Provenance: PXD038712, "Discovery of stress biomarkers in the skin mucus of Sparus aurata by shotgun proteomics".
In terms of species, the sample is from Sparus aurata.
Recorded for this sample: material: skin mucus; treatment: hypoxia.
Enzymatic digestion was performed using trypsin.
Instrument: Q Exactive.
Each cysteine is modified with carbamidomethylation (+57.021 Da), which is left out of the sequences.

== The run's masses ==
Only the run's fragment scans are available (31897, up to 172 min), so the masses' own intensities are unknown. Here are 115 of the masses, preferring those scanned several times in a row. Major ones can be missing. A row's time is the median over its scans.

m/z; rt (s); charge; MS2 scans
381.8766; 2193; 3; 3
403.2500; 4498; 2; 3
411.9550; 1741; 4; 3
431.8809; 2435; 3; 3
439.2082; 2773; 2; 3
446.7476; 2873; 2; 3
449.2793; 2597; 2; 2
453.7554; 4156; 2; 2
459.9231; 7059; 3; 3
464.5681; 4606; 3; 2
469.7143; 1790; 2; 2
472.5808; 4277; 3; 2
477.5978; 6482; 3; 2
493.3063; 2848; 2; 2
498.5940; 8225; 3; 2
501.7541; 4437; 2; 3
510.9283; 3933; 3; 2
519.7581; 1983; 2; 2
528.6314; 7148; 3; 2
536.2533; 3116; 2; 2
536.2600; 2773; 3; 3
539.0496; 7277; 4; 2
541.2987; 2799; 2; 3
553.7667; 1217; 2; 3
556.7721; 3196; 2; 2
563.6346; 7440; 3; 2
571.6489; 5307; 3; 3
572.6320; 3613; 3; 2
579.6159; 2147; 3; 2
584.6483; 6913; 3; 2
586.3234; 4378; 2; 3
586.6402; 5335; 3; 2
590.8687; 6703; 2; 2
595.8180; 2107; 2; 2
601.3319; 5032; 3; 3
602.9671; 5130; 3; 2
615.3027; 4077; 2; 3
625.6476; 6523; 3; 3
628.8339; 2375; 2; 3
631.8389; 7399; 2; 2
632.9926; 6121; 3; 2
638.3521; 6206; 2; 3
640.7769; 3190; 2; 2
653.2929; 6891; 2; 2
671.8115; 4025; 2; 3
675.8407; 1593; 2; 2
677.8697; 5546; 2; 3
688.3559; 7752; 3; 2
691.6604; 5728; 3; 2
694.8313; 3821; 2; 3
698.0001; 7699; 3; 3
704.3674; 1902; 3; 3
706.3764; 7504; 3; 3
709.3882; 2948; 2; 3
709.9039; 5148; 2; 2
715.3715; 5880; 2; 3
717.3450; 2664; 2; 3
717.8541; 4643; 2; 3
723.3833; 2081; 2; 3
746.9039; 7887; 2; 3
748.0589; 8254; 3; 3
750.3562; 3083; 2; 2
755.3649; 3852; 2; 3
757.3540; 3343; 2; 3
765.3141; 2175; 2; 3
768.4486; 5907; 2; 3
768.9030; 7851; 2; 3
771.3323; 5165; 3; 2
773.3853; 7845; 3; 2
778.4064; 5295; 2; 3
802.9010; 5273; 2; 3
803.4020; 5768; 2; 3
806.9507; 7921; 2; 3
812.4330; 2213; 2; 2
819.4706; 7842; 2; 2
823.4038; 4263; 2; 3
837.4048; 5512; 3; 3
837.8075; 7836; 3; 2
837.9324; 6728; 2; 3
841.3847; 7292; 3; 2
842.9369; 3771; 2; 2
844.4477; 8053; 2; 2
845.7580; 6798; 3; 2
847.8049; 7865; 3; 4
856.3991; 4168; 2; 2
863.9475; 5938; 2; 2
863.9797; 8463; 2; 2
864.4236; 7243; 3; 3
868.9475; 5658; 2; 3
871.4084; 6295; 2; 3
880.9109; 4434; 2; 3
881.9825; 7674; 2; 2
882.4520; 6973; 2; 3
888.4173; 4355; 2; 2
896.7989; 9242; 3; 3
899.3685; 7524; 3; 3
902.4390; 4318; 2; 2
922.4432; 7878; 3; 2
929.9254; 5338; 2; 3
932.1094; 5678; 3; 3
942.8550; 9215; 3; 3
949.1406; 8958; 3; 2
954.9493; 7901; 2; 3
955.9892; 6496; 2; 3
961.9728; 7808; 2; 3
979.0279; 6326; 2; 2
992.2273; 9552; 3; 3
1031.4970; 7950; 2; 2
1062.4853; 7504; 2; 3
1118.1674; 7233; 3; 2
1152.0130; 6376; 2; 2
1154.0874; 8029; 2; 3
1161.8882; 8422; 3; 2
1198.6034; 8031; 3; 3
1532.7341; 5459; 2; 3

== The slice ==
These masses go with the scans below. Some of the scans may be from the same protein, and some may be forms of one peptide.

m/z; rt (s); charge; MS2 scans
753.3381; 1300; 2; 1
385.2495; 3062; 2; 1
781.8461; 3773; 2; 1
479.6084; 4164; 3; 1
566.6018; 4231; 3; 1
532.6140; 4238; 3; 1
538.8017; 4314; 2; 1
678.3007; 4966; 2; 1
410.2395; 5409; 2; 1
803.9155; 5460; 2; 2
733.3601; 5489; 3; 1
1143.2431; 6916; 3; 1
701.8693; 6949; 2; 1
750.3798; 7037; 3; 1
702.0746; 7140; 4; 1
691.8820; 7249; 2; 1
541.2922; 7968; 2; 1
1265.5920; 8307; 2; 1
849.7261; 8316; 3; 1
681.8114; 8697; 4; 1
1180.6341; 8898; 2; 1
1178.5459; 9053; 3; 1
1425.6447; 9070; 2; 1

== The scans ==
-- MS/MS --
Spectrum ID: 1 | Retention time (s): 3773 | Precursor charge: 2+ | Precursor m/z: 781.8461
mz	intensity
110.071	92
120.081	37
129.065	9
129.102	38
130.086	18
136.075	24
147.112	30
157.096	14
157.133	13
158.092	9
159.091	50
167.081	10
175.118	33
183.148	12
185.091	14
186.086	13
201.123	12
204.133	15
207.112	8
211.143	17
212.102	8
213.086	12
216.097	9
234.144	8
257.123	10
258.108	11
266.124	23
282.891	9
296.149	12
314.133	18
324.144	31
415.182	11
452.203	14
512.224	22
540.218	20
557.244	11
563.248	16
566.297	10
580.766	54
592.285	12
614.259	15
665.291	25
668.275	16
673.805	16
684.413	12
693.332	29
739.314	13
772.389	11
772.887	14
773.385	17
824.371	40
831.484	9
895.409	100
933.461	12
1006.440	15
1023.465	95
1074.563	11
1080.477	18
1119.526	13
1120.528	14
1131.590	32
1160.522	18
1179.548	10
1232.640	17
Peak assignments: y1 +R at 175.118, y5 at 592.285, y6 +T at 693.332, y7 +M at 824.371, y8 +A at 895.409, y9 +Q at 1023.465, y10 +H at 1160.522, y10++ at 580.766, y11++ +W at 673.805, b4 at 540.218, b5 +Q at 668.275, b6 +A at 739.314, y1-NH3 at 158.092, y9-NH3 at 1006.440, y11-NH3++ at 665.291, a4 at 512.224, HQ internal at 266.124, WH-CO internal at 296.149, WH internal at 324.144, WHQ internal at 452.203, immonium H at 110.071, immonium W at 159.091
What it could be:
1. TDWHQAMTGMTQR - confident, 99%
Protein: Proline-rich coiled-coil 1 (PRRC1, A0A671VMJ7)

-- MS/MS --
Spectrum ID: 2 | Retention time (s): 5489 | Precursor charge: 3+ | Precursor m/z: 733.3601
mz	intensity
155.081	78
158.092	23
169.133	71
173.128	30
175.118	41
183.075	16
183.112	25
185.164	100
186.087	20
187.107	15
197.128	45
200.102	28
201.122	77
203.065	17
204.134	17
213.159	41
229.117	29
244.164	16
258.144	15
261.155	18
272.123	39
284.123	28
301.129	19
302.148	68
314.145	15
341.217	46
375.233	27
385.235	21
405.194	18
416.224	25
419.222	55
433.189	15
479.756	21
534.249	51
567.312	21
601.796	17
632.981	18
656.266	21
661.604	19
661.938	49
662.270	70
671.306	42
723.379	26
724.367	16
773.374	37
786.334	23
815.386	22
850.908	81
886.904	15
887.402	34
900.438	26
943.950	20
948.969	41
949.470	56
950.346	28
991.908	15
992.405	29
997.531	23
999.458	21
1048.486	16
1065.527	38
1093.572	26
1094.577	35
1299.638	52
Peak assignments: y1 +R at 175.118, y3 +SL at 375.233, y10 at 1065.527, y11++ +H at 601.796, y12 +P at 1299.638, y15++ +GLC at 815.386, y16++ +A at 850.908, y17++ +V at 900.438, y18++ +P at 948.969, y18+++ at 632.981, b2 +DS at 203.065, y1-NH3 at 158.092, b3-H2O at 284.123, VAGL internal at 341.217, y18++ isotope at 949.470
What it could be:
1. DSVPVAGLCPHGAYGVQDSLR - confident, 99%
Protein: Proteasome maturation protein (POMP, A0A671UVY6)

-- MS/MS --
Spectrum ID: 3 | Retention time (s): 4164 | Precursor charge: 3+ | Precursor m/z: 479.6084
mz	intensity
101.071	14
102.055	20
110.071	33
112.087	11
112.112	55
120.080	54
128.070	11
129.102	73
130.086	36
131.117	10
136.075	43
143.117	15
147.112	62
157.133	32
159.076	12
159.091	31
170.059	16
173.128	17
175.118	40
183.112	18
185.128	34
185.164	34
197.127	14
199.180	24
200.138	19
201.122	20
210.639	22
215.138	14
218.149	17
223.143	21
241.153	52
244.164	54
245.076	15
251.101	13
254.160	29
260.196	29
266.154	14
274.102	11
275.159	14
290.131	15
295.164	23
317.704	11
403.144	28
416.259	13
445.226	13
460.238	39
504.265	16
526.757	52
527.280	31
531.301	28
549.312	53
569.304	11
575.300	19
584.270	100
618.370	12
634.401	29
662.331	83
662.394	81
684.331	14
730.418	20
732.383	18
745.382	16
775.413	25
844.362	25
Peak assignments: y1 +K at 147.112, y2 +I at 260.196, y4 +DE at 504.265, y5 +A at 575.300, y6 +S at 662.331, y7 +L at 775.413, b2 +PR at 254.160, b5 +PPT at 549.312, b5++ at 275.159, b6 +L at 662.394, y1-H2O at 129.102, y1-NH3 at 130.086, b5-H2O at 531.301, b5-H2O++ at 266.154, a6 at 634.401, SAD internal at 274.102, SADE internal at 403.144, immonium E at 102.055, immonium R-NH3 at 112.087
What it could be:
1. PRPPTLLSADEIK - confident, 99%
Protein: Eukaryotic translation initiation factor 3 subunit B (EIF3B, A0A671UYD8)

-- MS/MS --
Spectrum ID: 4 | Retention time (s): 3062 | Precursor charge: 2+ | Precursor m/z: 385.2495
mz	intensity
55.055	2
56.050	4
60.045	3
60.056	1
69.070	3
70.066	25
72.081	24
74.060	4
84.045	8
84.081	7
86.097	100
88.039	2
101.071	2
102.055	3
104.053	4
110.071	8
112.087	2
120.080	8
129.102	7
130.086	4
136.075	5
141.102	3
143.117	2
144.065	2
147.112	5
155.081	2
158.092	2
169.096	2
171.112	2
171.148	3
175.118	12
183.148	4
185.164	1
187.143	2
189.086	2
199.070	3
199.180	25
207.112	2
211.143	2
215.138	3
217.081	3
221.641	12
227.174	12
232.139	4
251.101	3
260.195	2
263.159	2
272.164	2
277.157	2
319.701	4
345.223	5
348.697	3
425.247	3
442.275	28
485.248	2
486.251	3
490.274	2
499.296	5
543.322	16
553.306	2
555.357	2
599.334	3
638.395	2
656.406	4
Peak assignments: y1 +R at 175.118, y2 +G at 232.139, y3 +L at 345.223, y4 +P at 442.275, y4++ at 221.641, y5 +T at 543.322, y5++ at 272.164, y6 +L at 656.406, b2 +IL at 227.174, y1-NH3 at 158.092, y4-NH3 at 425.247, y5-H2O++ at 263.159, y6-H2O at 638.395, y6-H2O++ at 319.701, a2 at 199.180, LG-CO internal at 143.117, LG internal at 171.112, PL-CO internal at 183.148, LT-CO internal at 187.143, PL internal at 211.143, LT internal at 215.138, immonium P at 70.066, immonium T at 74.060, immonium L/I at 86.097, immonium R-NH3 at 112.087
What it could be:
1. ILTPLGR - confident, 99%
Protein: Serine/threonine-protein phosphatase PGAM5, mitochondrial (PGAM5, A0A671TGM7)

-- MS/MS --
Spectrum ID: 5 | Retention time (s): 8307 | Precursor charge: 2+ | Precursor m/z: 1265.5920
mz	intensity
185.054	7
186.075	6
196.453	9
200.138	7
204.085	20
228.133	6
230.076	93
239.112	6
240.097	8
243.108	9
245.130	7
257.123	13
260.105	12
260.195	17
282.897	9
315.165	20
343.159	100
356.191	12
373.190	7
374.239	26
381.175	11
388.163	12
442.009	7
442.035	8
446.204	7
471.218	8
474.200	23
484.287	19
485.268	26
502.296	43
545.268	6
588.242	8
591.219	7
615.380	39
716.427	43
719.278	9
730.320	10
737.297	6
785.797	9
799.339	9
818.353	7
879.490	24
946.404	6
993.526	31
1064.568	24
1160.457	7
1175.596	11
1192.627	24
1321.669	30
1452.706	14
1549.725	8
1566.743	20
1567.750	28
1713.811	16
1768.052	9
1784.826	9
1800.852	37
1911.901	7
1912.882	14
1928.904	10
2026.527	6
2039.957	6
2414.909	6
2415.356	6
Peak assignments: y2 +LK at 260.195, y3 +N at 374.239, y4 +Q at 502.296, y5 +I at 615.380, y6 +T at 716.427, y7 +Y at 879.490, y8 +N at 993.526, y9 +A at 1064.568, y10 +Q at 1192.627, y11 +E at 1321.669, y12 +M at 1452.706, y13 +N at 1566.743, y14 +F at 1713.811, y15 +S at 1800.852, y16 +Q at 1928.904, b2 +DN at 230.076, b3 +L at 343.159, b4 +M at 474.200, b6 +QQ at 730.320, y4-H2O at 484.287, y4-NH3 at 485.268, y10-NH3 at 1175.596, y13-NH3 at 1549.725, b7-H2O at 799.339, b8-H2O at 946.404, a3 at 315.165, a4 at 446.204, NL-CO internal at 200.138, NL internal at 228.133, QN internal at 243.108, LM internal at 245.130, QQ internal at 257.123, MQ internal at 260.105, IQN internal at 356.191, LMQ internal at 373.190, MQQ internal at 388.163, y13 isotope at 1567.750
What it could be:
1. DNLMQQSFNMEQANYTIQNLK - confident, 99%
Protein: Charged multivesicular body protein 5 (CHMP5, A0A671TTD7)

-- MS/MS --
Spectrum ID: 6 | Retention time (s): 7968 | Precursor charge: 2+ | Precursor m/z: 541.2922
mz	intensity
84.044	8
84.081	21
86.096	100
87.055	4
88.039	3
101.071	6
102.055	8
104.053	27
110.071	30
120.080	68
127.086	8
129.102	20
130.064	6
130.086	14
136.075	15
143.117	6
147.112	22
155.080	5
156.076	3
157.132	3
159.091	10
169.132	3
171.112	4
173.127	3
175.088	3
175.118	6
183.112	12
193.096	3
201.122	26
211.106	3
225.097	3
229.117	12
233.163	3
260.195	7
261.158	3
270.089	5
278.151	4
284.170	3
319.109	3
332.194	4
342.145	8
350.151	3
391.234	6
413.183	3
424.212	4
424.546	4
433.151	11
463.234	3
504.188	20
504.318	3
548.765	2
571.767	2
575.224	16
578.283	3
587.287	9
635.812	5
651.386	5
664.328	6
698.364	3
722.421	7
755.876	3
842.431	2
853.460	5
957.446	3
Peak assignments: y1 +K at 147.112, y2 +L at 260.195, y3 +M at 391.234, y4 +L at 504.318, y5 +F at 651.386, y6 +A at 722.421, y7 +M at 853.460, b2 +EV at 229.117, y1-H2O at 129.102, y1-NH3 at 130.086, b2-H2O at 211.106, b3-H2O at 342.145, b4-H2O at 413.183, a1 at 102.055, a2 at 201.122, FL-CO internal at 233.163, FL internal at 261.158, AFL internal at 332.194, MAF internal at 350.151, MAFL internal at 463.234, immonium E-H2O at 84.044, immonium K-NH3 at 84.081, immonium L/I at 86.096, immonium M at 104.053, immonium F at 120.080
What it could be:
1. EVMAFLMLK - confident, 99%
Protein: Zgc:136872 (LOC115565930, A0A671WTC6)

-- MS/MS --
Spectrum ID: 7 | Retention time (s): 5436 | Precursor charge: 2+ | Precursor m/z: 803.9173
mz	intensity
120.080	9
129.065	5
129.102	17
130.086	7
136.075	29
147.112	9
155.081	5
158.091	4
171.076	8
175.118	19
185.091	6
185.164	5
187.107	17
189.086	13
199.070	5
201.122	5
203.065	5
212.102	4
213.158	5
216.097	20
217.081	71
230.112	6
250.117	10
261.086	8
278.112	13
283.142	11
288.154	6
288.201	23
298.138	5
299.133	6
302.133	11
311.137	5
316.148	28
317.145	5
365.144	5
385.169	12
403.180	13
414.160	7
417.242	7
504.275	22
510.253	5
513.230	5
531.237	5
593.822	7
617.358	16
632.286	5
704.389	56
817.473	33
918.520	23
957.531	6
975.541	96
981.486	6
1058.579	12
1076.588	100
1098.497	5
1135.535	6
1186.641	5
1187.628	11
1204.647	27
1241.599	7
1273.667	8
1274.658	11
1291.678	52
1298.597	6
Peak assignments: y1 +R at 175.118, y2 +L at 288.201, y3 +E at 417.242, y4 +S at 504.275, y5 +L at 617.358, y6 +S at 704.389, y7 +L at 817.473, y8 +T at 918.520, y9 +G at 975.541, y10 +T at 1076.588, y11 +Q at 1204.647, y12 +S at 1291.678, b2 +TD at 217.081, b3 +V at 316.148, b4 +S at 403.180, b5 +Q at 531.237, b6 +T at 632.286, y1-NH3 at 158.091, y9-H2O at 957.531, y10-H2O at 1058.579, y11-H2O at 1186.641, y11-NH3 at 1187.628, y11-H2O++ at 593.822, y12-H2O at 1273.667, y12-NH3 at 1274.658, b2-H2O at 199.070, b3-H2O at 298.138, b4-H2O at 385.169, b5-H2O at 513.230, a2 at 189.086, a3 at 288.154, VS internal at 187.107, LS internal at 201.122, QT-H2O internal at 212.102, SQ internal at 216.097, QT internal at 230.112, SQT-H2O internal at 299.133, DVS internal at 302.133, SQT internal at 317.145
What it could be:
1. TDVSQTGTLSLSELR - confident, 99%
Protein: Zgc:136872 (LOC115565930, A0A671WTC6)

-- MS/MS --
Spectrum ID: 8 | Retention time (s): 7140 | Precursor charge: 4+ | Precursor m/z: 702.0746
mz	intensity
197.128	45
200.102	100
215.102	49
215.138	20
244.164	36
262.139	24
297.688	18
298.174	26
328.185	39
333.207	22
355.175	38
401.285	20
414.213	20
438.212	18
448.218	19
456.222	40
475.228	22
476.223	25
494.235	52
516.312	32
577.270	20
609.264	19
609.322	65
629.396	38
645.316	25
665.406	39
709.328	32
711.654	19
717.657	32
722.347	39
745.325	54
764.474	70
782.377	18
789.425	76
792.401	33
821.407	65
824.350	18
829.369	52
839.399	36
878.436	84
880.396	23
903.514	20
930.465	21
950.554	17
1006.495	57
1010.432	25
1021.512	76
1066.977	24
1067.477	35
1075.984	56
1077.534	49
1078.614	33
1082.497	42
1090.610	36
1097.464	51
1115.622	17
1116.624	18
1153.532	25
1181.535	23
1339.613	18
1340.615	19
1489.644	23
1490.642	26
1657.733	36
Peak assignments: y2 +DK at 262.139, y3 +W at 448.218, y5 +FN at 709.328, y6 +D at 824.350, y7 +W at 1010.432, y8 +S at 1097.464, y12 at 1489.644, y12++ at 745.325, y14 +PA at 1657.733, y14++ at 829.369, y19++ at 1075.984, y19+++ at 717.657, b2 +AQ at 200.102, y19-H2O++ at 1066.977, y19-NH3++ at 1067.477, PAW internal at 355.175, PAWT internal at 456.222, PASHT internal at 494.235, y12 isotope at 1490.642
What it could be:
1. AQPAWTPASHTPAPTGHSWDFNWDK - fairly confident, 90%
Protein: Serine/threonine-protein phosphatase PGAM5, mitochondrial (PGAM5, A0A671TGM7)

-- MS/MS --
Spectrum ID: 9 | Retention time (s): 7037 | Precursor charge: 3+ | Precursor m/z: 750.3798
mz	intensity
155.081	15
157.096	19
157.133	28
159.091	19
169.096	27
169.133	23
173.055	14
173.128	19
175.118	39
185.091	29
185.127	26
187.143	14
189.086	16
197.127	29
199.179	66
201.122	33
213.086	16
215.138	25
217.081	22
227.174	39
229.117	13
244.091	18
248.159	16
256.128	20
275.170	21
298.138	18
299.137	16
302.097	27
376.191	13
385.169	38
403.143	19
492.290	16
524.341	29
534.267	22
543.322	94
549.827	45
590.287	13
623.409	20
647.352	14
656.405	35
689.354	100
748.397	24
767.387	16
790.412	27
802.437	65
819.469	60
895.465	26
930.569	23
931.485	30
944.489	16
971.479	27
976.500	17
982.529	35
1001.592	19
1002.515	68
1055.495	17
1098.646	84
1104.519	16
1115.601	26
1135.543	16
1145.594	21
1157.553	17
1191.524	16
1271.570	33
Peak assignments: y1 +R at 175.118, y5 at 543.322, y6 +L at 656.405, y7 +Y at 819.469, y8 +Y at 982.529, y9 +Y at 1145.594, b5 at 492.290, b8 +PSN at 790.412, b10 +PG at 944.489, b11 +C at 1104.519, y7-NH3 at 802.437
What it could be:
1. AGLIHPSNPGCYYYLPATVR - fairly confident, 90%
Protein: Probable proline--tRNA ligase, mitochondrial (PARS2, A0A671VQ72)
Further peaks fit a co-eluting peptide: DGETPASAIIQGITK (2+, m/z 750.90): b2 at 173.055, y2 at 248.159, b3 at 302.097, b4 at 403.143, y10 at 1001.592, y11 at 1098.646

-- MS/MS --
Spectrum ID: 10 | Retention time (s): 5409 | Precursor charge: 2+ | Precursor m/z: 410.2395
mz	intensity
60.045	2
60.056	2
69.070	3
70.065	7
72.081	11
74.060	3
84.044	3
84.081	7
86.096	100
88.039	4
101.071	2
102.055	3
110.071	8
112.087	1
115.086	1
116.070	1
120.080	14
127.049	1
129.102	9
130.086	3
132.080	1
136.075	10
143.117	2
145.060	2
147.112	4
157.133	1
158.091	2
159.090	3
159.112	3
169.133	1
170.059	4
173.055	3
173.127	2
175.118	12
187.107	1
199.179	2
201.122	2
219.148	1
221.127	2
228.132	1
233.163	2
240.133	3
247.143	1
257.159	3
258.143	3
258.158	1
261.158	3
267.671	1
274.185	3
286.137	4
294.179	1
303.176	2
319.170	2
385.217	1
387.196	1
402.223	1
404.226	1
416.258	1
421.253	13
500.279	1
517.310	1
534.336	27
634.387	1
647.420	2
Peak assignments: y1 +R at 175.118, y2 +V at 274.185, y3 +F at 421.253, y4 +L at 534.336, y4++ at 267.671, y5 +I at 647.420, b2 +DG at 173.055, b3 +I at 286.137, y1-NH3 at 158.091, y2-NH3 at 257.159, y3-NH3 at 404.226, y4-NH3 at 517.310, a1 at 88.039, a2 at 145.060, a3 at 258.143, FV-CO internal at 219.148, LF-CO internal at 233.163, FV internal at 247.143, LF internal at 261.158, immonium V at 72.081, immonium L/I at 86.096, immonium R-NH3 at 112.087, immonium F at 120.080
What it could be:
1. DGILFVR - confident, 99%
Protein: Epithelial splicing regulatory protein 1 (ESRP1, A0A671UHN3)

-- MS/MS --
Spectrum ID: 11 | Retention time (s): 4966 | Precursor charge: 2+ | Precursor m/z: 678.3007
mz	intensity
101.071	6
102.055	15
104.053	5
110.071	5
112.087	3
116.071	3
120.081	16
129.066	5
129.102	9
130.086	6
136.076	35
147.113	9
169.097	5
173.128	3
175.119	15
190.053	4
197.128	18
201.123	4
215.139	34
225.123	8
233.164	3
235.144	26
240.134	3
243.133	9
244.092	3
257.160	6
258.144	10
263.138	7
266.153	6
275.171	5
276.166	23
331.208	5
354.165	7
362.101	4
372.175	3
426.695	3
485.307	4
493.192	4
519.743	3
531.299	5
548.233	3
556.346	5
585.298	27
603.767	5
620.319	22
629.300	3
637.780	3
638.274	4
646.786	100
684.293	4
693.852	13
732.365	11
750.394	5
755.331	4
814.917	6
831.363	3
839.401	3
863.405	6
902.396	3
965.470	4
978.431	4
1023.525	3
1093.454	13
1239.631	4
Peak assignments: y1 +R at 175.119, y2 +T at 276.166, y5 +PPD at 585.298, y6 +F at 732.365, y7 +M at 863.405, y8 +D at 978.431, y9 +D at 1093.454, b2 +YV at 263.138, b4 +DD at 493.192, a2 at 235.144, DDM internal at 362.101, immonium M at 104.053, immonium R-NH3 at 112.087, immonium F at 120.081, immonium Y at 136.076
What it could be:
1. YVDDMFPPDTR - confident, 99%
Protein: Zgc:136872 (LOC115565930, A0A671WTC6)

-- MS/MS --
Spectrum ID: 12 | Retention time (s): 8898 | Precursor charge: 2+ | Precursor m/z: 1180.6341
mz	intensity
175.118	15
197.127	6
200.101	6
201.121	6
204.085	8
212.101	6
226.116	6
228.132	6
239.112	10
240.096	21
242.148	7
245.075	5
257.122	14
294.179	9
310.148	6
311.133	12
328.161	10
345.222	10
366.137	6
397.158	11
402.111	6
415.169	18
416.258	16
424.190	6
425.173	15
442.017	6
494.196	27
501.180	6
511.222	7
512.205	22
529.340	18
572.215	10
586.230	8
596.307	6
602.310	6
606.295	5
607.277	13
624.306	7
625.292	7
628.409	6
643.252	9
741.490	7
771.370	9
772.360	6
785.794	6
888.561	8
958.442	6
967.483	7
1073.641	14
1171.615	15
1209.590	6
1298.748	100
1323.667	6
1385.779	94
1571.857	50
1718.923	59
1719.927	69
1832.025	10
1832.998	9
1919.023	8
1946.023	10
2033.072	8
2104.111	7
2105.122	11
Peak assignments: y1 +R at 175.118, y3 +GL at 345.222, y4 +A at 416.258, y5 +L at 529.340, y6 +V at 628.409, y7 +L at 741.490, y8 +F at 888.561, y10 +GQ at 1073.641, y12 +PQ at 1298.748, y13 +S at 1385.779, y14 +W at 1571.857, y15 +F at 1718.923, y16 +I at 1832.025, y17 +S at 1919.023, y18 +N at 2033.072, y19 +A at 2104.111, b2 +QQ at 257.122, b3 +A at 328.161, b2-H2O at 239.112, b2-NH3 at 240.096, b3-H2O at 310.148, b3-NH3 at 311.133, b4-H2O at 424.190, b4-NH3 at 425.173, b5-H2O at 511.222, b5-NH3 at 512.205, b6-H2O at 624.306, b6-NH3 at 625.292, b7-H2O at 771.370, b7-NH3 at 772.360, b8-NH3 at 958.442, prec-H2O++ at 1171.615, QA internal at 200.101, SI internal at 201.121, PQ internal at 226.116, LAG internal at 242.148, y15 isotope at 1719.927, y19 isotope at 2105.122
What it could be:
1. QQANSIFWSPQGQFLVLAGLR - confident, 99%
Protein: Eukaryotic translation initiation factor 3 subunit B (EIF3B, A0A671UYD8)

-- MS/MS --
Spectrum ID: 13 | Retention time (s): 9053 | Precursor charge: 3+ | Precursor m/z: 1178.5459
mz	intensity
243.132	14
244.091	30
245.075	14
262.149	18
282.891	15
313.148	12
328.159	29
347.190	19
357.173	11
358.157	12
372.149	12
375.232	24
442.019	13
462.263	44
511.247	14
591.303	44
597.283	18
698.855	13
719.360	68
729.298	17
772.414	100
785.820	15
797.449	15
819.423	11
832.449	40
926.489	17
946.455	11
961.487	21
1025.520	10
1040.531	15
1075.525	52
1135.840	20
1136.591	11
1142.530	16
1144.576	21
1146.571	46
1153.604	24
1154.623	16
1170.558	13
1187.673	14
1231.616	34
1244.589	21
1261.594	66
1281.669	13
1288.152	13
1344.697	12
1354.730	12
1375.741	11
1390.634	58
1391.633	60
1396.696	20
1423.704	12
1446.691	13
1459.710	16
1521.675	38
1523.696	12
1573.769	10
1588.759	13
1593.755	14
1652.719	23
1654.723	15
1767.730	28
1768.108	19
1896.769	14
Peak assignments: y2 +SR at 262.149, y3 +L at 375.232, y4 +S at 462.263, y5 +E at 591.303, y6 +Q at 719.360, y7 +I at 832.449, y8 +E at 961.487, y9 +N at 1075.525, y10 +A at 1146.571, y11 +D at 1261.594, y12 +E at 1390.634, y13 +M at 1521.675, y14 +M at 1652.719, y15 +D at 1767.730, y16 +E at 1896.769, b3 +NVN at 328.159, b7 at 797.449, b8 +E at 926.489, b9 +N at 1040.531, b10 +I at 1153.604, b11 +Q at 1281.669, b12 +D at 1396.696, b12++ at 698.855, b14++ +QL at 819.423, b10-NH3 at 1136.591, IE internal at 243.132, EN internal at 244.091, ED internal at 245.075, IEN internal at 357.173, LED internal at 358.157, QDQ internal at 372.149, y12 isotope at 1391.633
What it could be:
1. NVNIDKIENIQDQLEDMMEDANEIQESLSR - confident, 99%
Protein: Charged multivesicular body protein 5 (CHMP5, A0A671TTD7)

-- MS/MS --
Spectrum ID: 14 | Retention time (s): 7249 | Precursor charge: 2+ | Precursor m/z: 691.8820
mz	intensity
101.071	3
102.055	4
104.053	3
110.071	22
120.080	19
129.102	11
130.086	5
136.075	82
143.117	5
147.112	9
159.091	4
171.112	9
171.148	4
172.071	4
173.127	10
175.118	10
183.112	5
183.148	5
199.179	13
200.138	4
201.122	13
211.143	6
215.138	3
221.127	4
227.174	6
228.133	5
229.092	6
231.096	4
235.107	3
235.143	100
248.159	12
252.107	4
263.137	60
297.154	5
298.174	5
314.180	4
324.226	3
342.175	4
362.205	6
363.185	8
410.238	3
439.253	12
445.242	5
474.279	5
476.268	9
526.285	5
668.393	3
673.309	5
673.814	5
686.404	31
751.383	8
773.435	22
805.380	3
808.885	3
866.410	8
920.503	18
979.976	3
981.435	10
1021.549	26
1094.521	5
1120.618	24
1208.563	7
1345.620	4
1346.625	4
Peak assignments: y1 +K at 147.112, y2 +T at 248.159, y3 +D at 363.185, y4 +L at 476.268, y6 +PL at 686.404, y7 +S at 773.435, y8 +F at 920.503, y9 +T at 1021.549, y10 +V at 1120.618, b2 +YV at 263.137, b3 +V at 362.205, y1-H2O at 129.102, y1-NH3 at 130.086, y6-H2O at 668.393, b4-H2O at 445.242, a2 at 235.143, VT-CO internal at 173.127, VT-H2O internal at 183.112, PL-CO internal at 183.148, LL-CO internal at 199.179, VT internal at 201.122, PL internal at 211.143, LL internal at 227.174, FS internal at 235.107, SPL internal at 298.174, PLL internal at 324.226, PLLD internal at 439.253, immonium F at 120.080, immonium Y at 136.075
What it could be:
1. YVVTFSPLLDTK - confident, 99%
Protein: Eukaryotic translation initiation factor 3 subunit B (EIF3B, A0A671UYD8)

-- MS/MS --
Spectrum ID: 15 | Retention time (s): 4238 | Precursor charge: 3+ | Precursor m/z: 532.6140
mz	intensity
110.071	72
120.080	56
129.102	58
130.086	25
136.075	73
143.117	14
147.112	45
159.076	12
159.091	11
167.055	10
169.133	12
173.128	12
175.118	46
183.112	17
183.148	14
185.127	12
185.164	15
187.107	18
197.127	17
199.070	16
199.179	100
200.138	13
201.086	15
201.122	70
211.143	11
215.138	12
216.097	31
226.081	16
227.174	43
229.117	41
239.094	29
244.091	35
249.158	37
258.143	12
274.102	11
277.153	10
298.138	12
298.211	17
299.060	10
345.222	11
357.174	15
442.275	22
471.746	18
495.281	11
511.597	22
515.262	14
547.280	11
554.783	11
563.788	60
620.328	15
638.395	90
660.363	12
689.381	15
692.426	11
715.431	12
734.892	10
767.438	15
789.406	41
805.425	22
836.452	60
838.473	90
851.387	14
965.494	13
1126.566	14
Peak assignments: y1 +K at 147.112, y7 at 805.425, y8++ +H at 471.746, y9++ +S at 515.262, y10 +P at 1126.566, y10++ at 563.788, y11++ +L at 620.328, b2 +NE at 244.091, b3 +L at 357.174, y1-H2O at 129.102, y1-NH3 at 130.086, y2-H2O at 258.143, y10-H2O++ at 554.783, b2-H2O at 226.081, a2 at 216.097, immonium H at 110.071
What it could be:
1. NELLPSHSLELSEK - confident, 99%
Protein: Proteasome maturation protein (POMP, A0A671UVY6)
Further peaks fit a co-eluting peptide: LIAEPVPGIR (2+, m/z 532.83): y1 at 175.118, b2 at 227.174, b3 at 298.211, y3 at 345.222, y4 at 442.275, y6 at 638.395, y7 at 767.438, y8 at 838.473

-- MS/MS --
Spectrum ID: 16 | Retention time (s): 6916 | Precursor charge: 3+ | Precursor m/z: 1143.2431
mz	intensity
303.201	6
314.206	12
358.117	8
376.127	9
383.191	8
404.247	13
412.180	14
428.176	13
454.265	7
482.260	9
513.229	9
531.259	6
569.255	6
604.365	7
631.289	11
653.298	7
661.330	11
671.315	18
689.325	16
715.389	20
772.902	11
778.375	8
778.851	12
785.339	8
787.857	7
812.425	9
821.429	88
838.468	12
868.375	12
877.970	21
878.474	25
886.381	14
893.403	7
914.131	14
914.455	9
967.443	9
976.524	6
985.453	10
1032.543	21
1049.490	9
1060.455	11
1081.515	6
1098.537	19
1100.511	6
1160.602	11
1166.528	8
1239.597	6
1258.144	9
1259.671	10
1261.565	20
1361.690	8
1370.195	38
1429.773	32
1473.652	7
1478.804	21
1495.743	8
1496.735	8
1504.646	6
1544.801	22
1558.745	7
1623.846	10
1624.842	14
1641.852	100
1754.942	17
Peak assignments: y3 +GVK at 303.201, y4 +T at 404.247, y6 +TV at 604.365, y8 +AY at 838.468, y10 +GH at 1032.543, y11 +Q at 1160.602, y12 +V at 1259.671, y14 +GL at 1429.773, y14++ at 715.389, y15 +N(deam) at 1544.801, y15++ at 772.902, y16 +P at 1641.852, y16++ at 821.429, y17 +L at 1754.942, y17++ at 877.970, y27++ at 1370.195, b3 +SLI at 314.206, b5 +GC at 531.259, b7 +GT at 689.325, b11 at 1100.511, b15 at 1473.652, y16-H2O at 1623.846, y16-NH3 at 1624.842, y16-H2O++ at 812.425, y27-NH3++ at 1361.690, b7-H2O at 671.315, a7 at 661.330, GCGT internal at 376.127, LPN(deam)G internal at 383.191, PQGE internal at 412.180, PN(deam)GLV internal at 482.260, PQGET internal at 513.229, y17++ isotope at 878.474
What it could be:
1. SLIGCGTPQGETSANTVLPN(deam)GLVQGHAYTVTGVK - confident, 99%
Protein: Zgc:136872 (LOC115565930, A0A671WTC6)

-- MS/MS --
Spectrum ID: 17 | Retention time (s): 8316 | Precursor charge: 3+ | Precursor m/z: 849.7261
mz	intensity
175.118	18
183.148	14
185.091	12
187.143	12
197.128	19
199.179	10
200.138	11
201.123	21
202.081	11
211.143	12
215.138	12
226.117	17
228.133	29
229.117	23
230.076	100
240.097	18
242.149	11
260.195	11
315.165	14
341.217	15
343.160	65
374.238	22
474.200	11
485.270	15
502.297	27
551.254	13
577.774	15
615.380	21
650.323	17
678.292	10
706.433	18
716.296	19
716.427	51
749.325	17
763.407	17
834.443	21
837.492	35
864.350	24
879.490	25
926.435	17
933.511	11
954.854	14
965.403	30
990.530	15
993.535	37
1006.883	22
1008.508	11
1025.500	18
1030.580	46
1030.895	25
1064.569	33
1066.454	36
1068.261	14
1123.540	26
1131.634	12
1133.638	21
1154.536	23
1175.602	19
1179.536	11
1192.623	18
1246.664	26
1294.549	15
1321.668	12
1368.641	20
Peak assignments: y2 +LK at 260.195, y3 +N at 374.238, y4 +Q at 502.297, y5 +I at 615.380, y6 +T at 716.427, y7 +Y at 879.490, y8 +N at 993.535, y9 +A at 1064.569, y10 +Q at 1192.623, y11 +E at 1321.668, b2 +DN at 230.076, b3 +L at 343.160, b4 +M at 474.200, y4-NH3 at 485.270, y10-NH3 at 1175.602, a2 at 202.081, a3 at 315.165
What it could be:
1. DNLMQQSFNM(ox)EQANYTIQNLK picked at isotope +1 - leaning, 80%
2. DNLMQQ(deam)SFNM(ox)EQANYTIQNLK - doubtful, 5%
Either deamidation, or the instrument picked a heavier isotope.
Protein: Charged multivesicular body protein 5 (CHMP5, A0A671TTD7)

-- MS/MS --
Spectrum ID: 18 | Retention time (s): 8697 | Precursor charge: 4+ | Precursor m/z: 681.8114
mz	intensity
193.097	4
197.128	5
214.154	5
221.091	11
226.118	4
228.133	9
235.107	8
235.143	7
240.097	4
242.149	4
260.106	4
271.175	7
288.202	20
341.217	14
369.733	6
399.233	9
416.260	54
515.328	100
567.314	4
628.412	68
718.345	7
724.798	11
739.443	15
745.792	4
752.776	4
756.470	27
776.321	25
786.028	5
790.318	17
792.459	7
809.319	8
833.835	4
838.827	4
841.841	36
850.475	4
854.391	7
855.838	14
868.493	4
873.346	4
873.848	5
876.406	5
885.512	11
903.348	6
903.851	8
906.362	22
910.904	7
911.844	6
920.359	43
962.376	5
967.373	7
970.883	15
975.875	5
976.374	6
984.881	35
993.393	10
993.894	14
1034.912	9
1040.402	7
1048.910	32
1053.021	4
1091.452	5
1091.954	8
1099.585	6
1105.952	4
Peak assignments: y2 +LR at 288.202, y3 +Q at 416.260, y6 +LIN at 756.470, b18++ at 984.881, y2-NH3 at 271.175, y3-NH3 at 399.233, y6-NH3 at 739.443, b18-H2O++ at 975.875, b18-NH3++ at 976.374, LIN internal at 341.217
What it could be:
1. MRGEQTENGDNSTNSSEMLINQLR - tentative, 55%
Protein: ubiquitinyl hydrolase 1 (USP28, A0A671W1Z0), if the peptide is right

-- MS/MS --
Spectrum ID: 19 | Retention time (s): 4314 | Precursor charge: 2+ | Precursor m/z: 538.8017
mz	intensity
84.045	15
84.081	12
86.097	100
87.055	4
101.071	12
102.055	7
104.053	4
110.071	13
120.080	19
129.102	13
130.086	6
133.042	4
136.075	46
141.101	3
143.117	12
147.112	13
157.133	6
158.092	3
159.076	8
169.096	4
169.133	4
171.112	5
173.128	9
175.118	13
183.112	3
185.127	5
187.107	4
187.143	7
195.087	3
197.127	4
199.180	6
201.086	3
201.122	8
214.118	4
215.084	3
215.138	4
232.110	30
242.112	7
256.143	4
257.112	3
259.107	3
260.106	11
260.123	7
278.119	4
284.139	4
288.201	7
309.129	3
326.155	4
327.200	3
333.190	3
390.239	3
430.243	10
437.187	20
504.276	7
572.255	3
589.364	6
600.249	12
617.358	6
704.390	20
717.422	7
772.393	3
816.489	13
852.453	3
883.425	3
Compared with scan 7, the neutral mass is about 530.23 Da lighter. Shared peaks include that scan's y1, y2, y4, y5 and y6.
Peak assignments: y1 +R at 175.118, y2 +L at 288.201, y4 +SE at 504.276, y5 +L at 617.358, y6 +S at 704.390, b2 +TG at 159.076, b3 +T at 260.123, y1-NH3 at 158.092, b3-H2O at 242.112, immonium E-H2O at 84.045, immonium L/I at 86.097, immonium E at 102.055
What it could be:
1. TGTLSLSELR - confident, 99%
Protein: Zgc:136872 (LOC115565930, A0A671WTC6)
Further peaks fit a co-eluting peptide: HGNQYIQVNEPWK (3+, m/z 538.26): y1 at 147.112, b2 at 195.087, b3 at 309.129, y2 at 333.190, y3 at 430.243, b4 at 437.187, b5 at 600.249, y6 at 772.393

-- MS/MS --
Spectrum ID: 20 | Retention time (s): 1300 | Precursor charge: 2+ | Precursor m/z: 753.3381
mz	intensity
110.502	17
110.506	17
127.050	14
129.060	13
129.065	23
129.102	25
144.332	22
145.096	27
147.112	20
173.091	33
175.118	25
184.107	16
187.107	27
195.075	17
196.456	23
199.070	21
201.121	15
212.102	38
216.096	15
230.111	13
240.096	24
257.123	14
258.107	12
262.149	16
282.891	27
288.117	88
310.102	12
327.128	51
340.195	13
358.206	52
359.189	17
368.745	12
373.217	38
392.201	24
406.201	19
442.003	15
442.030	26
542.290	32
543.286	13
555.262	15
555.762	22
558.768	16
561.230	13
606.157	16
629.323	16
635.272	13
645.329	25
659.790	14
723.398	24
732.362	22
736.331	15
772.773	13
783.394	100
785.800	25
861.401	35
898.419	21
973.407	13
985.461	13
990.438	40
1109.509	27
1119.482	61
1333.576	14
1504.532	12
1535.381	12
Peak assignments: y1 +R at 175.118, y3 +PT at 373.217, y6 +NSA at 645.329, y7 +S at 732.362, y8 +E at 861.401, y9 +E at 990.438, y10 +E at 1119.482, y12 +DV at 1333.576, b2 +TA at 173.091, b3 +D at 288.117, y9-NH3 at 973.407, a2 at 145.096
What it could be:
1. TADVEEESNSAPTR - confident, 99%
Protein: DNA excision repair protein ERCC-8 (ERCC8, A0A671UBJ4)
Further peaks fit a co-eluting peptide: LSQESSEQSGNPNDPGSPSPNK (3+, m/z 752.67): y1 at 147.112, b2 at 201.121, y3 at 358.206, y5 at 542.290, y6 at 629.323, y8 at 783.394, y9 at 898.419, y11 at 1109.509

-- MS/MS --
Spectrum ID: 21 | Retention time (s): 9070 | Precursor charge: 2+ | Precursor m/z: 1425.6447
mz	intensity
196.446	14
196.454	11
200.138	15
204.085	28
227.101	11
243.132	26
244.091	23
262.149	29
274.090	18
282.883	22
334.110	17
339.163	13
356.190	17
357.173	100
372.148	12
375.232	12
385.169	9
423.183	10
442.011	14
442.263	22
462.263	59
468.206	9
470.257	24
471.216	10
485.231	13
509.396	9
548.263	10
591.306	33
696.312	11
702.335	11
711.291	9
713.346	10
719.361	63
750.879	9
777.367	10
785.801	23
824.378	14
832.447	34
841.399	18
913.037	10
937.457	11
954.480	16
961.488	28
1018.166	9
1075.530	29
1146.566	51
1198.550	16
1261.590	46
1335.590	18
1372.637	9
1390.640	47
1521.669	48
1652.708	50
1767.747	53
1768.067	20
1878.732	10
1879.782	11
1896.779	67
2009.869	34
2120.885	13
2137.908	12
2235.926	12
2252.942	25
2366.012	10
Relative to scan 13, this peptide measures about 683.34 Da lighter. The peaks in common include scan 13's y9, y10, y11, y12, y13, y14, y15 and y16. Shifted by that mass: that scan's b10 to 470.257 (b4 here), b12 to 713.346 (b6 here).
Peak assignments: y2 +SR at 262.149, y3 +L at 375.232, y4 +S at 462.263, y5 +E at 591.306, y6 +Q at 719.361, y7 +I at 832.447, y8 +E at 961.488, y9 +N at 1075.530, y10 +A at 1146.566, y11 +D at 1261.590, y12 +E at 1390.640, y13 +M at 1521.669, y14 +M at 1652.708, y15 +D at 1767.747, y16 +E at 1896.779, y17 +L at 2009.869, y18 +Q at 2137.908, y19 +D at 2252.942, b2 +IE at 243.132, b3 +N at 357.173, b4 +I at 470.257, b6 +QD at 713.346, b7 +Q at 841.399, b8 +L at 954.480, b10 +ED at 1198.550, y6-NH3 at 702.335, y18-NH3 at 2120.885, y19-NH3 at 2235.926, b3-H2O at 339.163, b6-NH3 at 696.312, b7-NH3 at 824.378, b8-NH3 at 937.457, a4 at 442.263, EN internal at 244.091, NIQ internal at 356.190, QDQ internal at 372.148, NIQD internal at 471.216, ENIQ internal at 485.231
What it could be:
1. IENIQDQLEDMMEDANEIQESLSR - confident, 99%
Protein: Charged multivesicular body protein 5 (CHMP5, A0A671TTD7)

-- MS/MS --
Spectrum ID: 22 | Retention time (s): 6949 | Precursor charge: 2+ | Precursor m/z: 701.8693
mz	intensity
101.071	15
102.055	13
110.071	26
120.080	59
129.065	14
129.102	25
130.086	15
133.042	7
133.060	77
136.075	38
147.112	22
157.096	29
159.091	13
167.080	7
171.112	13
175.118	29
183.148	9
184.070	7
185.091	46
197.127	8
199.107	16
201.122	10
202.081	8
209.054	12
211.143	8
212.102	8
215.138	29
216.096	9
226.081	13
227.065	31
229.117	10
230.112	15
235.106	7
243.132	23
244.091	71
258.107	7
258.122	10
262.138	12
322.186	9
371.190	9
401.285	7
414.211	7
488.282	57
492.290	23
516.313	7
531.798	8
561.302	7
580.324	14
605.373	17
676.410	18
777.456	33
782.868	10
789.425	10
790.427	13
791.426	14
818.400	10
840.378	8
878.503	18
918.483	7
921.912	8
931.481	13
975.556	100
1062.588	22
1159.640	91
Peak assignments: y1 +R at 175.118, y2 +F at 322.186, y4 +GI at 492.290, y5 +L at 605.373, y6 +A at 676.410, y7 +T at 777.456, y8 +T at 878.503, y9 +P at 975.556, y9++ at 488.282, y10 +S at 1062.588, y10++ at 531.798, y11 +P at 1159.640, y11++ at 580.324, b2 +DQ at 244.091, b2-H2O at 226.081, b2-NH3 at 227.065, a2 at 216.096, PS-CO internal at 157.096, PS-H2O internal at 167.080, LG internal at 171.112, PS internal at 185.091, PT internal at 199.107, PTTA internal at 371.190, immonium Q at 101.071, immonium F at 120.080
What it could be:
1. DQPSPTTALGIFR - confident, 99%
Protein: Poly (ADP-ribose) polymerase family, member 12a (PARP12, A0A671YKI1)

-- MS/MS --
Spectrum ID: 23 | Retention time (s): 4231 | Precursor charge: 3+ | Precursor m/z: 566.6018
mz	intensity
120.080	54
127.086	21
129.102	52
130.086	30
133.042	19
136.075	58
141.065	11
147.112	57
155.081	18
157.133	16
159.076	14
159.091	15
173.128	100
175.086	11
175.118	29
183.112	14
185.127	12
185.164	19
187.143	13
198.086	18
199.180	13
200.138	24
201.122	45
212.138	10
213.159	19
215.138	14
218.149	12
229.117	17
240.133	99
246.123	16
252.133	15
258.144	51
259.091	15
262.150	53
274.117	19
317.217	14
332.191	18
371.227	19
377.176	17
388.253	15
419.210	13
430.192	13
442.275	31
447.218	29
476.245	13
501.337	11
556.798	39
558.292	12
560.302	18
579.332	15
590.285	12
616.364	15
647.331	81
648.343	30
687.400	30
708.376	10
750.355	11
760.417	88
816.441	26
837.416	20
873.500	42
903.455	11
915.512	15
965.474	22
Peak assignments: y1 +R at 175.118, y2 +S at 262.150, y3 +D at 377.176, y4 +V at 476.245, y5 +N at 590.285, b2 +GP at 155.081, b3 +P at 252.133, a2 at 127.086, immonium C(cam) at 133.042
What it could be:
1. GPPPNLSDCIGNVDSR - fairly confident, 90%
Protein: Charged multivesicular body protein 5 (CHMP5, A0A671TTD7)

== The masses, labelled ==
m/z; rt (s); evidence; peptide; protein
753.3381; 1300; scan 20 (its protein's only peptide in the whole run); TADVEEESNSAPTR; ERCC8 (rests on one peptide)
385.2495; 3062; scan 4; ILTPLGR; PGAM5
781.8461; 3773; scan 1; TDWHQAMTGMTQR; PRRC1
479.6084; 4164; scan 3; PRPPTLLSADEIK; EIF3B
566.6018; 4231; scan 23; GPPPNLSDCIGNVDSR; CHMP5
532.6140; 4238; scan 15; NELLPSHSLELSEK; POMP
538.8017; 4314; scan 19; TGTLSLSELR; Zgc:136872 (A0A671WTC6)
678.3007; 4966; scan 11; YVDDMFPPDTR; Zgc:136872 (A0A671WTC6)
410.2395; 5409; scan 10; DGILFVR; ESRP1
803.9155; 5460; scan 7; TDVSQTGTLSLSELR; Zgc:136872 (A0A671WTC6)
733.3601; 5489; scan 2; DSVPVAGLCPHGAYGVQDSLR; POMP
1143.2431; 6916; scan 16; SLIGCGTPQGETSANTVLPN(deam)GLVQGHAYTVTGVK; Zgc:136872 (A0A671WTC6)
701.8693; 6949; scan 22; DQPSPTTALGIFR; PARP12
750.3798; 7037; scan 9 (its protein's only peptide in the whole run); AGLIHPSNPGCYYYLPATVR; PARS2 (rests on one peptide)
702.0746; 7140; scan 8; AQPAWTPASHTPAPTGHSWDFNWDK; PGAM5
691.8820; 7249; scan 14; YVVTFSPLLDTK; EIF3B
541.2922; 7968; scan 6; EVMAFLMLK; Zgc:136872 (A0A671WTC6)
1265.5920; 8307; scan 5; DNLMQQSFNMEQANYTIQNLK; CHMP5
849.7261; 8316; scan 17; DNLMQQSFNM(ox)EQANYTIQNLK picked at isotope +1 (uncertain); CHMP5
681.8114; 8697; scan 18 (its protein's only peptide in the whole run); MRGEQTENGDNSTNSSEMLINQLR (uncertain); USP28, if the peptide is right (rests on one peptide)
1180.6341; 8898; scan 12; QQANSIFWSPQGQFLVLAGLR; EIF3B
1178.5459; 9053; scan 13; NVNIDKIENIQDQLEDMMEDANEIQESLSR; CHMP5
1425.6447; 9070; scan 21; IENIQDQLEDMMEDANEIQESLSR; CHMP5

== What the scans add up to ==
- Scans 2 and 15: 2 peptides of Proteasome maturation protein (POMP, A0A671UVY6). These scans cover residues 37-57 and 65-78 of its 166 residues.
- Scans 3, 12 and 14: 3 peptides of Eukaryotic translation initiation factor 3 subunit B (EIF3B, A0A671UYD8). These scans cover residues 242-253, 464-484 and 561-573 of its 668 residues.
- Scans 4 and 8: 2 peptides of Serine/threonine-protein phosphatase PGAM5, mitochondrial (PGAM5, A0A671TGM7). These scans cover residues 53-77 and 130-136 of its 302 residues.
- Scans 5, 13, 17, 21 and 23: 4 peptides of Charged multivesicular body protein 5 (CHMP5, A0A671TTD7). These scans cover residues 12-27, 80-100 and 122-151 of its 220 residues.
- Scans 6, 7, 11, 16 and 19: 5 peptides of Zgc:136872 (LOC115565930, A0A671WTC6). These scans cover residues 48-58, 236-269, 464-472 and 532-546 of its 628 residues.